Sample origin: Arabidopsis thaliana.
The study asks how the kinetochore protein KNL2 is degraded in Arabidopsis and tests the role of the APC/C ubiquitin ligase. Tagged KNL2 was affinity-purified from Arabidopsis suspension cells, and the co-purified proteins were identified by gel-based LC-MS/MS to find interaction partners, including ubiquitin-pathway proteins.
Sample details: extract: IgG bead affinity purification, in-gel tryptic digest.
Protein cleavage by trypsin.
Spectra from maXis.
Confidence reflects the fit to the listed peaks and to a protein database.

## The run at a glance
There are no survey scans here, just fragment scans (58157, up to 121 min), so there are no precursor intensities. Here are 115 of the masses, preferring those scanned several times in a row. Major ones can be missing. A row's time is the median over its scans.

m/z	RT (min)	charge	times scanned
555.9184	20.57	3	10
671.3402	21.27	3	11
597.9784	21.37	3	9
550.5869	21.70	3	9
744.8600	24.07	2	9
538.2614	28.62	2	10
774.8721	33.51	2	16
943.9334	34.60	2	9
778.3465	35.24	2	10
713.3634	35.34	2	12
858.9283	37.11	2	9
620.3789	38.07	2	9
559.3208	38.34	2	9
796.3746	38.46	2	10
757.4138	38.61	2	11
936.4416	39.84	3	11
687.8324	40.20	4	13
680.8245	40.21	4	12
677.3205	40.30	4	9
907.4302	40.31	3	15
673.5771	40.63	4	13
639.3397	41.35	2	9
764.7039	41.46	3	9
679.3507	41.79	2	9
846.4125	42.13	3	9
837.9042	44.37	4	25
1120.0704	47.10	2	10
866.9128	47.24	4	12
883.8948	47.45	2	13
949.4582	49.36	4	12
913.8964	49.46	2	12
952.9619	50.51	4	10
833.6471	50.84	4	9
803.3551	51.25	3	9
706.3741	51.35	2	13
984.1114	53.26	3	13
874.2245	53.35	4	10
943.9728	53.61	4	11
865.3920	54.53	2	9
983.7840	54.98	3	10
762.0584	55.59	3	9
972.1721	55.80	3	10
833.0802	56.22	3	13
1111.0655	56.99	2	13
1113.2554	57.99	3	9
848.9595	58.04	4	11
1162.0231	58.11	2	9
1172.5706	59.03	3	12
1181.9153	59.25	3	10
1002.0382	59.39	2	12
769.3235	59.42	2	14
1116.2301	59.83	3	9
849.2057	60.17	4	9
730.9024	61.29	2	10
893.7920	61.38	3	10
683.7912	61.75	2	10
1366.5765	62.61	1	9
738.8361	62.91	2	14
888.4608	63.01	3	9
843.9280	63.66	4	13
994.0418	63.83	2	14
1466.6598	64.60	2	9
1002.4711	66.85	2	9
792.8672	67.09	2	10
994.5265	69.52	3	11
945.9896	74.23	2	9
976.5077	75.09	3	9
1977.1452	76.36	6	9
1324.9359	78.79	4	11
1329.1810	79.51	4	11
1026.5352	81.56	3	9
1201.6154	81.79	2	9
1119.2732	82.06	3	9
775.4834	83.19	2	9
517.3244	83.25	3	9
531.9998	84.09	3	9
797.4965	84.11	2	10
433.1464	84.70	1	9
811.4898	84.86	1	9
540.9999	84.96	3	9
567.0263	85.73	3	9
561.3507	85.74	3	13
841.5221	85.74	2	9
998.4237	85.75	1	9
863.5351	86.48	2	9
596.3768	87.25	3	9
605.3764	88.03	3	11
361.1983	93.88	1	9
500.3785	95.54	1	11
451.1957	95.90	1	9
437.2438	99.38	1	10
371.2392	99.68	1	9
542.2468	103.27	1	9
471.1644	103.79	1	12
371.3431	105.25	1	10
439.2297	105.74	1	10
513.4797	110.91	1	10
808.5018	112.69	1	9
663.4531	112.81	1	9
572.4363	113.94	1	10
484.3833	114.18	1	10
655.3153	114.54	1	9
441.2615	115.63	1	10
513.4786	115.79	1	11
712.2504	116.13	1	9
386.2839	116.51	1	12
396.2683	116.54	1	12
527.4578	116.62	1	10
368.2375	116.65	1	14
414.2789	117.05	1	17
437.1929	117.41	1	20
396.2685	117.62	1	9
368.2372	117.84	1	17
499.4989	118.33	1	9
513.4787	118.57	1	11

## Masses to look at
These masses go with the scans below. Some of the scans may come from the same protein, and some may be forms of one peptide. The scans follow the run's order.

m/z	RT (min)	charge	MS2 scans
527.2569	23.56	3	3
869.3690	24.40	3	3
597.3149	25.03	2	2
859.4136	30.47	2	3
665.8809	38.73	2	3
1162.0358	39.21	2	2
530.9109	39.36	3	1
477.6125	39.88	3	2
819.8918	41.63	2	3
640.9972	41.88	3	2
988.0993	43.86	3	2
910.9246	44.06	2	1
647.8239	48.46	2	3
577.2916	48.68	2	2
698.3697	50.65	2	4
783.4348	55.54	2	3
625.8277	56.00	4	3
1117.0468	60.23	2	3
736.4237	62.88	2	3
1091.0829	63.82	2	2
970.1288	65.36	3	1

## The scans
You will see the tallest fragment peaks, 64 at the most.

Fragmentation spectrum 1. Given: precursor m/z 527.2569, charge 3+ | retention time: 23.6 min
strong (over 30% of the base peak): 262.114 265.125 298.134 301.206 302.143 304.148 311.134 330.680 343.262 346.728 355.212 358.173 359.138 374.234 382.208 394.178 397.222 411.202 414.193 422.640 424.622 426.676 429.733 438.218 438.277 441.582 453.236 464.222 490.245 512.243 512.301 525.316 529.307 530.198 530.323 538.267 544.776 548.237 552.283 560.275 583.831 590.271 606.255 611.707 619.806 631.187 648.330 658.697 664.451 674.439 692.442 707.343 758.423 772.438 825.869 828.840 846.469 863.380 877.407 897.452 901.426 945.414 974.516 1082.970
Best candidate: FNNTEEEDKVGGLK, probable
Explained peaks: b2 at 262.114; y6^2 at 301.206; b3-17 at 359.138; y4 at 374.234; y10^2 at 552.283; b5 at 606.255; y9 at 974.516

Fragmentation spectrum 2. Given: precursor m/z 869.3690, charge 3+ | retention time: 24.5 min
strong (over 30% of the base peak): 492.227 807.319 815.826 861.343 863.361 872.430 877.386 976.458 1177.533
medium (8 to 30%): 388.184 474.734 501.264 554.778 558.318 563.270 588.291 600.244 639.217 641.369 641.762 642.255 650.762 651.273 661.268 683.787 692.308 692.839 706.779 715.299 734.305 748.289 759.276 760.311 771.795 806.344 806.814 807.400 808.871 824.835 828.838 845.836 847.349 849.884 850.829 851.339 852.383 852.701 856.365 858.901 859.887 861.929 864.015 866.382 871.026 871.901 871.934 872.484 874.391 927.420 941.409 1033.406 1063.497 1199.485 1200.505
Best candidate: SGATHETAGEEETENSVANEATDEK, probable
Explained peaks: y4 at 492.227; y5 at 563.270; b12^2 at 600.244; b13-18^2 at 641.762; b13^2 at 650.762; y6 at 692.308; b14^2 at 715.299; y14-17^2 at 760.311; y7 at 806.344; b16-18^2 at 806.814; b16-17^2 at 807.319; b16^2 at 815.826; y15-17^2 at 824.835; b17-18^2 at 856.365; p-18^3 at 863.361; y8 at 877.386; b10 at 941.409; y9 at 976.458; y10 at 1063.497; y11 at 1177.533; b12 at 1199.485

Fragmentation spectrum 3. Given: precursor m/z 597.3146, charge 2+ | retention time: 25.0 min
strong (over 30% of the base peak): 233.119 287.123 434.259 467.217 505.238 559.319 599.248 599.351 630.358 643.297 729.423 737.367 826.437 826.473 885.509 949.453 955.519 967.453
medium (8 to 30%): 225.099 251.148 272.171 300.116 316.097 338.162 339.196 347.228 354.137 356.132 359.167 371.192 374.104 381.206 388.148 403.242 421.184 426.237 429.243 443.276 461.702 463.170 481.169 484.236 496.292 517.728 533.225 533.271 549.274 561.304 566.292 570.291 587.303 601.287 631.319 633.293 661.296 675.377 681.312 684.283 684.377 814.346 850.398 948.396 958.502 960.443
Best candidate: LITESSESLSK, probable
Explained peaks: y3 at 347.228; y4 at 434.259; y9^2 at 484.236; b6 at 631.319; y7 at 737.367; y9-18 at 949.453; y9 at 967.453

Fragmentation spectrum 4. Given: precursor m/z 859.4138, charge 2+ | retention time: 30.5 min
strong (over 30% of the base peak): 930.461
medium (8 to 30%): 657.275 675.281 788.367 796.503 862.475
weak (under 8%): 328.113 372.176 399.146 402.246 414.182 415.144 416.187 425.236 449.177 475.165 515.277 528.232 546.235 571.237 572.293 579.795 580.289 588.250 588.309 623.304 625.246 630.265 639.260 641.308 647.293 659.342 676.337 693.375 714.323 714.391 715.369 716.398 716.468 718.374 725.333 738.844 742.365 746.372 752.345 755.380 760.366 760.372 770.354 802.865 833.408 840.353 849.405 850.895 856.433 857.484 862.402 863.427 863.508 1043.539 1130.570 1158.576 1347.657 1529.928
Best candidate: IEESESLPSSAGEVQR, secure
Explained peaks: b3 at 372.176; y3 at 402.246; internal EESE at 475.165; b5 at 588.250; y5 at 588.309; b6-18 at 657.275; y6 at 659.342; b6 at 675.281; y7 at 746.372; a7 at 760.372; b7-18 at 770.354; b7 at 788.367; y15^2 at 802.865; y8 at 833.408; p-17^2 at 850.895; y9 at 930.461; y10 at 1043.539; y11 at 1130.570

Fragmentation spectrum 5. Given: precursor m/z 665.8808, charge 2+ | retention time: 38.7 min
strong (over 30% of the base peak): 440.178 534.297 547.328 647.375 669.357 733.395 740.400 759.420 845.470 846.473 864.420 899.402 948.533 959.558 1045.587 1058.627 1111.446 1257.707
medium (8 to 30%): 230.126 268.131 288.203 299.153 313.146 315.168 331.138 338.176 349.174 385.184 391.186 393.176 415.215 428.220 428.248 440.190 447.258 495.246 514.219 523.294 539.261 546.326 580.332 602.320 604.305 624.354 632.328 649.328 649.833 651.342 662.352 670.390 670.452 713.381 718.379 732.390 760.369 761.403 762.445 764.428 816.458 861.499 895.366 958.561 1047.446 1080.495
Best candidate: TALPSTITVNVSK, secure
Explained peaks: y4 at 447.258; y10^2 at 523.294; y5 at 546.326; y6 at 647.375; y8 at 861.499; y9 at 948.533; y10 at 1045.587

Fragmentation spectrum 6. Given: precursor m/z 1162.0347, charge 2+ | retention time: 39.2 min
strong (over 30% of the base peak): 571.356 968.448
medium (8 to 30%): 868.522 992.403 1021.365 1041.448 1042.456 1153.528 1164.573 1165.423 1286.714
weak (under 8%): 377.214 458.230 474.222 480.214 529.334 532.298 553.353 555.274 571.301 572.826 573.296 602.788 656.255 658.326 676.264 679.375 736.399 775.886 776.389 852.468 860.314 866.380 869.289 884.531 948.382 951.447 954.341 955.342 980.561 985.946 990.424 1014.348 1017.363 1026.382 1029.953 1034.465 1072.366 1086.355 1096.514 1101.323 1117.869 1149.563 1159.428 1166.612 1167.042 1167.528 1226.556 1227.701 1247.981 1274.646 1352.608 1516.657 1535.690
Best candidate: TGSVEVSQSFDNTYSSTGVTTR, uncertain
Explained peaks: y3 at 377.214; b5 at 474.222; b6-18 at 555.274; b6 at 573.296; p-17^2 at 1153.528; b13 at 1352.608; y14 at 1535.690

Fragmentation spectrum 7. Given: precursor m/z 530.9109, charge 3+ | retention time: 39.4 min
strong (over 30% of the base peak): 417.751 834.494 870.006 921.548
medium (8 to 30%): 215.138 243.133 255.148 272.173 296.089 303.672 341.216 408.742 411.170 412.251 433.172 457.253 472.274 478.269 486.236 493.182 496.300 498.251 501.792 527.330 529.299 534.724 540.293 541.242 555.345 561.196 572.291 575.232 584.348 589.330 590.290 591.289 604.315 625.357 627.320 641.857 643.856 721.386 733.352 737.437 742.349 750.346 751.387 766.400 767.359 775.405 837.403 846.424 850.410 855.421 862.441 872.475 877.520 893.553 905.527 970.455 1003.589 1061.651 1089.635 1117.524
Best candidate: AC(cam)EIFDLDSEHVR, probable
Explained peaks: y4 at 540.293; y5 at 627.320; y6 at 742.349; y7 at 855.421; y8 at 970.455; y9 at 1117.524

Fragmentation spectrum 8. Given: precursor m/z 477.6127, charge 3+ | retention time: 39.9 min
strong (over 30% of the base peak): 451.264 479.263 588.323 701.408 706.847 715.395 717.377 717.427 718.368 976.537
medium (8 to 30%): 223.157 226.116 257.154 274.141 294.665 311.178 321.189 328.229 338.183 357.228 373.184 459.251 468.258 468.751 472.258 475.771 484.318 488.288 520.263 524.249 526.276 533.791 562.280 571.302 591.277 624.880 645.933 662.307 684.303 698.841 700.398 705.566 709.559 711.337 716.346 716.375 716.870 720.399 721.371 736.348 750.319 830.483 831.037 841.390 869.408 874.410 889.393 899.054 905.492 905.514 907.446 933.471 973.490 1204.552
Best candidate: KNLVAGFIHIYR, secure
Explained peaks: b2-17 at 226.116; y4^2 at 294.665; a3 at 328.229; y2 at 338.183; y3 at 451.264; y4-17 at 571.302; y4 at 588.323; y5 at 701.408; y7 at 905.492; y8 at 976.537

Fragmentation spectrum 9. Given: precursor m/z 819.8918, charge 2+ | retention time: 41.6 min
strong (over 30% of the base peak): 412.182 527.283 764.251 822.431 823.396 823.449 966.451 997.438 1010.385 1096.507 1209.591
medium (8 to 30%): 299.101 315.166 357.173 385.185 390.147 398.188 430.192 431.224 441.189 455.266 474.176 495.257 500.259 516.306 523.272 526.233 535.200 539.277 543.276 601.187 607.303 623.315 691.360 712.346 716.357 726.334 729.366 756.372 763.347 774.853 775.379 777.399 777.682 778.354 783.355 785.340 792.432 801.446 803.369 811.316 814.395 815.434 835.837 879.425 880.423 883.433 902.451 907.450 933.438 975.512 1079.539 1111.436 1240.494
Best candidate: NDSIIVDVC(cam)QGQYK, probable
Explained peaks: b3-18 at 299.101; b4-18 at 412.182; b4 at 430.192; internal C(cam)QGQ at 474.176; y4 at 495.257; b5 at 543.276; y5 at 623.315; y8 at 997.438; y9 at 1096.507; y10 at 1209.591

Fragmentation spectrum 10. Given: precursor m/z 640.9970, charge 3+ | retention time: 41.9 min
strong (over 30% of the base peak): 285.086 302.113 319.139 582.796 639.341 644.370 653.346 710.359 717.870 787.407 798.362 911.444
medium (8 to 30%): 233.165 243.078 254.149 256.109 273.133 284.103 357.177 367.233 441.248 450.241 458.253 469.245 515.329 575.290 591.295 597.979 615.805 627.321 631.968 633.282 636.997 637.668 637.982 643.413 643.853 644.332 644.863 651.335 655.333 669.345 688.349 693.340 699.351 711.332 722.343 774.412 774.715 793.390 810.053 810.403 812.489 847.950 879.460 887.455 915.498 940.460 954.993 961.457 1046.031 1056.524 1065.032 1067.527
Best candidate: EPFIENLYKPNVSQSR, probable
Explained peaks: internal IEN at 357.177; y8^2 at 458.253; b4-18 at 469.245; y11^2 at 653.346; y12^2 at 717.870; y13^2 at 774.412; y7 at 787.407; y14^2 at 847.950; y8 at 915.498

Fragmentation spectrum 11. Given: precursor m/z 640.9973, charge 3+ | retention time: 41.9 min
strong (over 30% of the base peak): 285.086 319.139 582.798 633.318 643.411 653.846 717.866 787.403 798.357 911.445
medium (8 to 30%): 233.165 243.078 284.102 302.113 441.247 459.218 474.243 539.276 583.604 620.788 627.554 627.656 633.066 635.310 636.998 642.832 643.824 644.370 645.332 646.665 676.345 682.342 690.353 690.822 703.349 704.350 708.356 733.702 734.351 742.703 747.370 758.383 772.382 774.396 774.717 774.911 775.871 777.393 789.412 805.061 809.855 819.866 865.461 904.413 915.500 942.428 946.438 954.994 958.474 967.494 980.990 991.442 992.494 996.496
Same precursor as scan 10 and at about the same time. Shared peaks include scan 10's y7, y8 and y12^2.
Best candidate: EPFIENLYKPNVSQSR, probable
Explained peaks: y6 at 690.353; y12^2 at 717.866; y7 at 787.403; y8 at 915.500

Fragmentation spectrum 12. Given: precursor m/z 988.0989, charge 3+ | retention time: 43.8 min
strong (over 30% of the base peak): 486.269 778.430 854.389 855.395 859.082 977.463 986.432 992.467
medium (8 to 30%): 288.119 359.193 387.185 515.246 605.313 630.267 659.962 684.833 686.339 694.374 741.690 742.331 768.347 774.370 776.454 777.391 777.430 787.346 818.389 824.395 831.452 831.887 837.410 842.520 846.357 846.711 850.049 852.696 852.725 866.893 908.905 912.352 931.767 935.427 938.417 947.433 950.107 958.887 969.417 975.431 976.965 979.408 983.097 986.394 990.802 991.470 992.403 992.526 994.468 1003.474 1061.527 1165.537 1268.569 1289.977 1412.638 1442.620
Best candidate: TADVQDTM(ox)IEEDDITHEAPSFDPNQK, probable
Explained peaks: b3 at 288.119; a4 at 359.193; b4 at 387.185; y4 at 486.269; b5 at 515.246; b6 at 630.267; y17^2 at 986.432; y9 at 1003.474

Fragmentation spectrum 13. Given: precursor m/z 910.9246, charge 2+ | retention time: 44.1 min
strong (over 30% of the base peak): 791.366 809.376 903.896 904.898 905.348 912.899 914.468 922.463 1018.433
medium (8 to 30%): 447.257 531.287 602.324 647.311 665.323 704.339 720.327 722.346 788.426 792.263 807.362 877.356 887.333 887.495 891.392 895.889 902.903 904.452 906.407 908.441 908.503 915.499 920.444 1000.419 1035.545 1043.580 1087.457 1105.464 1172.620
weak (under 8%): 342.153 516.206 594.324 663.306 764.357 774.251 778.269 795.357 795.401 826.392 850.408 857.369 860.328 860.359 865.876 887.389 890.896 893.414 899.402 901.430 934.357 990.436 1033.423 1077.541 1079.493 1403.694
Best candidate: SSDQC(cam)AEGVVSVAGDALR, probable
Explained peaks: y5 at 531.287; y6 at 602.324; b7 at 778.269; y8 at 788.426; y9 at 887.495; b9 at 934.357; b10 at 1033.423; y11 at 1043.580; y12 at 1172.620; y14 at 1403.694

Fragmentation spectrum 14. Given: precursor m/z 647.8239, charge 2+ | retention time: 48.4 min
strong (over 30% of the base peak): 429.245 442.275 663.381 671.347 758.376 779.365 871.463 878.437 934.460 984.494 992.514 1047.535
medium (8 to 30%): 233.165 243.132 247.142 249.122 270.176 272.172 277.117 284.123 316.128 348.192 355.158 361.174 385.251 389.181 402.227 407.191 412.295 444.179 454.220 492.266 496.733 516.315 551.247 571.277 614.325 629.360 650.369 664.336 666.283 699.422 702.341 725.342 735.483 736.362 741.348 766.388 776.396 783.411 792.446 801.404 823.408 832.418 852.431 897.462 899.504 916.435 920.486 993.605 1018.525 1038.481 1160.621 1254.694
Best candidate: EFFISGGDGLPR, secure
Explained peaks: a2 at 249.122; y2 at 272.172; b2 at 277.117; internal FIS at 348.192; y3 at 385.251; y4 at 442.275; y6 at 614.325; y7 at 671.347; y8-17 at 741.348; y8 at 758.376; y9 at 871.463; y10 at 1018.525

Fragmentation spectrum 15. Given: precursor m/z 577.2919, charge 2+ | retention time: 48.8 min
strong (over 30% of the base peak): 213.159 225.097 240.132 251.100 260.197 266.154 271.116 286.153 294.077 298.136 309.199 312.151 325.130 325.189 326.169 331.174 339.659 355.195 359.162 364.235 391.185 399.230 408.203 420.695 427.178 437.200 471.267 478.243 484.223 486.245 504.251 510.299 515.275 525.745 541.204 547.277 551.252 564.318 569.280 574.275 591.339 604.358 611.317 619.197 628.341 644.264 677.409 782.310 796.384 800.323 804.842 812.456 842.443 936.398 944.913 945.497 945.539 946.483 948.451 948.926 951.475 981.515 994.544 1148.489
Best candidate: not identified

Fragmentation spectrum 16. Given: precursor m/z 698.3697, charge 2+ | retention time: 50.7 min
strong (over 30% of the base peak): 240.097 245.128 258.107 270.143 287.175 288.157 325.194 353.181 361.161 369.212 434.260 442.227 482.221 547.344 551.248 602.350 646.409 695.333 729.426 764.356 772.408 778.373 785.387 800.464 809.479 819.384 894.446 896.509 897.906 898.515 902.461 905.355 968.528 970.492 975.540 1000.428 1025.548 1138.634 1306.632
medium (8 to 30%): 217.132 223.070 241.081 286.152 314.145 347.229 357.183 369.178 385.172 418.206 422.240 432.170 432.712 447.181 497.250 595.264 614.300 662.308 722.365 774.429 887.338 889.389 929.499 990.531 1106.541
Best candidate: EQIESYVLSSIK, secure
Explained peaks: b2-18 at 240.097; b2-17 at 241.081; b2 at 258.107; y3 at 347.229; b3-18 at 353.181; y4 at 434.260; b4-18 at 482.221; y5 at 547.344; y6 at 646.409; y7 at 809.479; y8 at 896.509; y9 at 1025.548; y10 at 1138.634
Likely co-fragmented peptide: TSVVASPFDFDEAESLRPK/3 at m/z 699.01, with b3 at 288.157; y6 at 729.426; y7 at 800.464; y8 at 929.499; y11 at 1306.632

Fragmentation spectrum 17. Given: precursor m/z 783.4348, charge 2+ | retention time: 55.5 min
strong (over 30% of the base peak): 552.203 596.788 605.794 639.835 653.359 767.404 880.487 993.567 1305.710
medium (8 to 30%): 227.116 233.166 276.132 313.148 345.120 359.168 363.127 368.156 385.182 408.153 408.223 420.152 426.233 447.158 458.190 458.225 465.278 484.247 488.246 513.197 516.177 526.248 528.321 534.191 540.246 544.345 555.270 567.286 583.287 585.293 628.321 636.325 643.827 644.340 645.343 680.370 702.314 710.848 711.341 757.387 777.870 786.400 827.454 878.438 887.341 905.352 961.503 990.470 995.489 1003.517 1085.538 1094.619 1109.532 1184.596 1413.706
Best candidate: LFPNTIISIQTYR, secure
Explained peaks: a2 at 233.166; internal PNT at 313.148; internal FPN at 359.168; internal PNTI at 426.233; y4 at 567.286; y11^2 at 653.359; y5 at 680.370; y6 at 767.404; y7 at 880.487; y8 at 993.567; y9 at 1094.619; y11 at 1305.710

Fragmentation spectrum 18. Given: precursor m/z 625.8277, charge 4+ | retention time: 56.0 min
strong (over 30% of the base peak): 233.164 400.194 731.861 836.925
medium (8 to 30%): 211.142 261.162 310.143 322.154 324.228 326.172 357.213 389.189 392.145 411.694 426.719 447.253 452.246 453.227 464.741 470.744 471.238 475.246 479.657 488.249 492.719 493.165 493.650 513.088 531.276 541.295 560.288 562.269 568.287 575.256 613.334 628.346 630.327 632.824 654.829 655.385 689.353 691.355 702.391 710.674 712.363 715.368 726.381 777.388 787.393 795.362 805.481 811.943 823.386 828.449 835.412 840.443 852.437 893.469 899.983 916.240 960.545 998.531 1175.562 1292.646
Best candidate: LFEDPLIPLSSIKDDDHLAAYK, probable
Explained peaks: a2 at 233.164; b2 at 261.162; internal PLI at 324.228; internal DPL at 326.172; internal IKD at 357.213; internal FED at 392.145; y4 at 452.246; y13^3 at 488.249; y6 at 702.391; b6 at 715.368; y13^2 at 731.861; b7 at 828.449; y15^2 at 836.925; y16^2 at 893.469; y18^2 at 998.531; y10 at 1175.562

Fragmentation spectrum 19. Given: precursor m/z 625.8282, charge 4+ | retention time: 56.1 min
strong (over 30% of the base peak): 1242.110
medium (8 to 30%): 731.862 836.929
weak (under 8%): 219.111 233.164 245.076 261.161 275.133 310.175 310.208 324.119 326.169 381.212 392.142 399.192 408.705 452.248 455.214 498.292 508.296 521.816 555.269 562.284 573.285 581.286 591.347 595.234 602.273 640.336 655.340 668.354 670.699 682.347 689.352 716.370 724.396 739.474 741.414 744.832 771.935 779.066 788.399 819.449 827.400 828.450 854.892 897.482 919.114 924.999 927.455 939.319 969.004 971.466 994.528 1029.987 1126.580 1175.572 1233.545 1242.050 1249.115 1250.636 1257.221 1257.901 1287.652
The same precursor as scan 18 and at about the same time. Shared peaks include scan 18's b2, b7, y4, y10, y13^2 and y15^2.
Best candidate: LFEDPLIPLSSIKDDDHLAAYK, probable
Explained peaks: a2 at 233.164; b2 at 261.161; y2 at 310.175; y3 at 381.212; y4 at 452.248; b5 at 602.273; y13^2 at 731.862; y14^2 at 788.399; b7 at 828.450; y15^2 at 836.929; y10 at 1175.572

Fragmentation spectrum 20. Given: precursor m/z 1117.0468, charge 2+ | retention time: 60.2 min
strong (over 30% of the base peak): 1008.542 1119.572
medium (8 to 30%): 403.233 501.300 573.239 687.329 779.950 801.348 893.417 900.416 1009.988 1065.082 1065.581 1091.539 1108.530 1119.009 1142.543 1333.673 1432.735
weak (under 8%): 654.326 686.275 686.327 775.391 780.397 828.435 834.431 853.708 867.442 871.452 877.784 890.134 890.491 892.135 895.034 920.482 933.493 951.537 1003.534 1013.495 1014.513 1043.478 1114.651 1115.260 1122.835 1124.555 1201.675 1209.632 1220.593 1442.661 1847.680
Best candidate: MLDNMVVPLENGDVDVTMLK, uncertain
Explained peaks: y16-18^2 at 871.452; b8 at 900.416; y8 at 920.482; y10 at 1091.539; p-17^2 at 1108.530; b10-18 at 1124.555; b10 at 1142.543; y11 at 1220.593; y12 at 1333.673

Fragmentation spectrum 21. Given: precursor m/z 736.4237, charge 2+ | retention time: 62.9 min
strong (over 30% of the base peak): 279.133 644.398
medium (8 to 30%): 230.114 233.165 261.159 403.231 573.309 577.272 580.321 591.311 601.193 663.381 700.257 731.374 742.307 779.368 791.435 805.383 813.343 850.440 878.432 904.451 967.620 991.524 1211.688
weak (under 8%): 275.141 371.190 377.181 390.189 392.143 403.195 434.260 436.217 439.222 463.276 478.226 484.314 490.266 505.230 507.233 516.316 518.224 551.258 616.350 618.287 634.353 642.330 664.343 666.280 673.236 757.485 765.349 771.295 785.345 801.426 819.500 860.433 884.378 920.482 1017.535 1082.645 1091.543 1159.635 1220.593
Best candidate: LFEDPLIPLSSIK, secure
Explained peaks: a2 at 233.165; b2 at 261.159; internal FED at 392.143; y4 at 434.260; y9^2 at 484.314; b4 at 505.230; y6 at 644.398; y7 at 757.485; y9 at 967.620; y10 at 1082.645; y11 at 1211.688

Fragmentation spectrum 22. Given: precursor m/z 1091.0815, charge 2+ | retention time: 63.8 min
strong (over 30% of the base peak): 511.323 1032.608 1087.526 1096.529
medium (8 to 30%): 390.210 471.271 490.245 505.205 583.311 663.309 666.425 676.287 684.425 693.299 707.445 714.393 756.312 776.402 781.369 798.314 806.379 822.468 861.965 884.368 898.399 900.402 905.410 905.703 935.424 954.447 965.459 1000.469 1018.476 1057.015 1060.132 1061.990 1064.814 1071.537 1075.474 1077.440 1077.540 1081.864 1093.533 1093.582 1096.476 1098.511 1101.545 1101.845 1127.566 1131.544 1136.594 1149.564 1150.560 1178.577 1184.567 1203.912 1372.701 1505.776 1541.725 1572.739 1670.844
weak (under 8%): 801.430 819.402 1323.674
Best candidate: LNSAC(cam)FIETIPLDPVPPVAK, probable
Explained peaks: y5 at 511.323; b6 at 693.299; y7 at 707.445; b7 at 806.379; y8 at 822.468; b8 at 935.424; b9-18 at 1018.476; y10 at 1032.608; b10-18 at 1131.544; b10 at 1149.564; b10 iso1 at 1150.560; b15 at 1670.844

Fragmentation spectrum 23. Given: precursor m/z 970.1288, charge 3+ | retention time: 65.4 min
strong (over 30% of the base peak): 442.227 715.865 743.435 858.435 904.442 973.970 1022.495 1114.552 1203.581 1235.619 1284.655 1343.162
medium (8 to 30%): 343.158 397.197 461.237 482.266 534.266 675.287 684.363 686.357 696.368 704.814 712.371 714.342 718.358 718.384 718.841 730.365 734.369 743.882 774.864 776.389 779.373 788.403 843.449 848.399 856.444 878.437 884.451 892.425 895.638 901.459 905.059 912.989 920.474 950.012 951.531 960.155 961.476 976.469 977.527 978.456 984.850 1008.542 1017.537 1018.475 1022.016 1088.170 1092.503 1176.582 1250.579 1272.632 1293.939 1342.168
Best candidate: unknown

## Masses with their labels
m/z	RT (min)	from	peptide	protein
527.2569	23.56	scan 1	FNNTEEEDKVGGLK	UBP5
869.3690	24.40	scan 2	SGATHETAGEEETENSVANEATDEK	Dentin sialophosphoprotein-like protein (Q9M1S4)
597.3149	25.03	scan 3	LITESSESLSK	SEC5B
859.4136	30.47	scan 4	IEESESLPSSAGEVQR	PATROL1
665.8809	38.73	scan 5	TALPSTITVNVSK	UBP5
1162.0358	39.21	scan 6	TGSVEVSQSFDNTYSSTGVTTR (uncertain)	UBP5, if the peptide is right
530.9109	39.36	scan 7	AC(cam)EIFDLDSEHVR	UBP5
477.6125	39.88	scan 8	KNLVAGFIHIYR	SAP130A
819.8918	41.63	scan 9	NDSIIVDVC(cam)QGQYK	UBP5 (or a close relative)
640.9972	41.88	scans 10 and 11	EPFIENLYKPNVSQSR	PATROL1
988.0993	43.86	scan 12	TADVQDTM(ox)IEEDDITHEAPSFDPNQK	Dentin sialophosphoprotein-like protein (Q9M1S4)
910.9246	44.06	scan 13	SSDQC(cam)AEGVVSVAGDALR	SAP130A
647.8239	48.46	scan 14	EFFISGGDGLPR	PATROL1
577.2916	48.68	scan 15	unlabelled	-
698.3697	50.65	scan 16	EQIESYVLSSIK	PATROL1
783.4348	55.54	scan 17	LFPNTIISIQTYR	SAP130A
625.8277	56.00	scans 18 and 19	LFEDPLIPLSSIKDDDHLAAYK	UBP5
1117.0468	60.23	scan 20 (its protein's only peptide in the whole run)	MLDNMVVPLENGDVDVTMLK (uncertain)	QPT, if the peptide is right (rests on one peptide)
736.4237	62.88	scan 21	LFEDPLIPLSSIK	UBP5
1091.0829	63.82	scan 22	LNSAC(cam)FIETIPLDPVPPVAK	SEC5B
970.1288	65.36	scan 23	unlabelled	-

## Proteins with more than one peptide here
- Scans 1, 5, 7, 9, 18, 19 and 21: 6 peptides of Ubiquitin carboxyl-terminal hydrolase 5 (UBP5, O22207). These scans cover residues 190-202, 457-470, 513-525, 561-582 and 670-683 of its 924 residues. 1 of the peptides could also come from a close relative. Scan 6 may belong here too.
- Scans 2 and 12: 2 peptides of Dentin sialophosphoprotein-like protein (T5N23_120, Q9M1S4). These scans cover residues 101-125 and 434-459 of its 792 residues.
- Scans 3 and 22: 2 peptides of Exocyst complex component SEC5B (SEC5B, F4HWE6). These scans cover residues 202-212 and 1039-1058 of its 1090 residues.
- Scans 4, 10, 11, 14 and 16: 4 peptides of Protein unc-13 homolog (PATROL1, Q8RX56). These scans cover residues 355-370, 571-582, 928-943 and 1012-1023 of its 1101 residues.
- Scans 8, 13 and 17: 3 peptides of Spliceosome-associated protein 130 A (SAP130A, P0DKL4). These scans cover residues 741-758, 916-927 and 983-995 of its 1214 residues.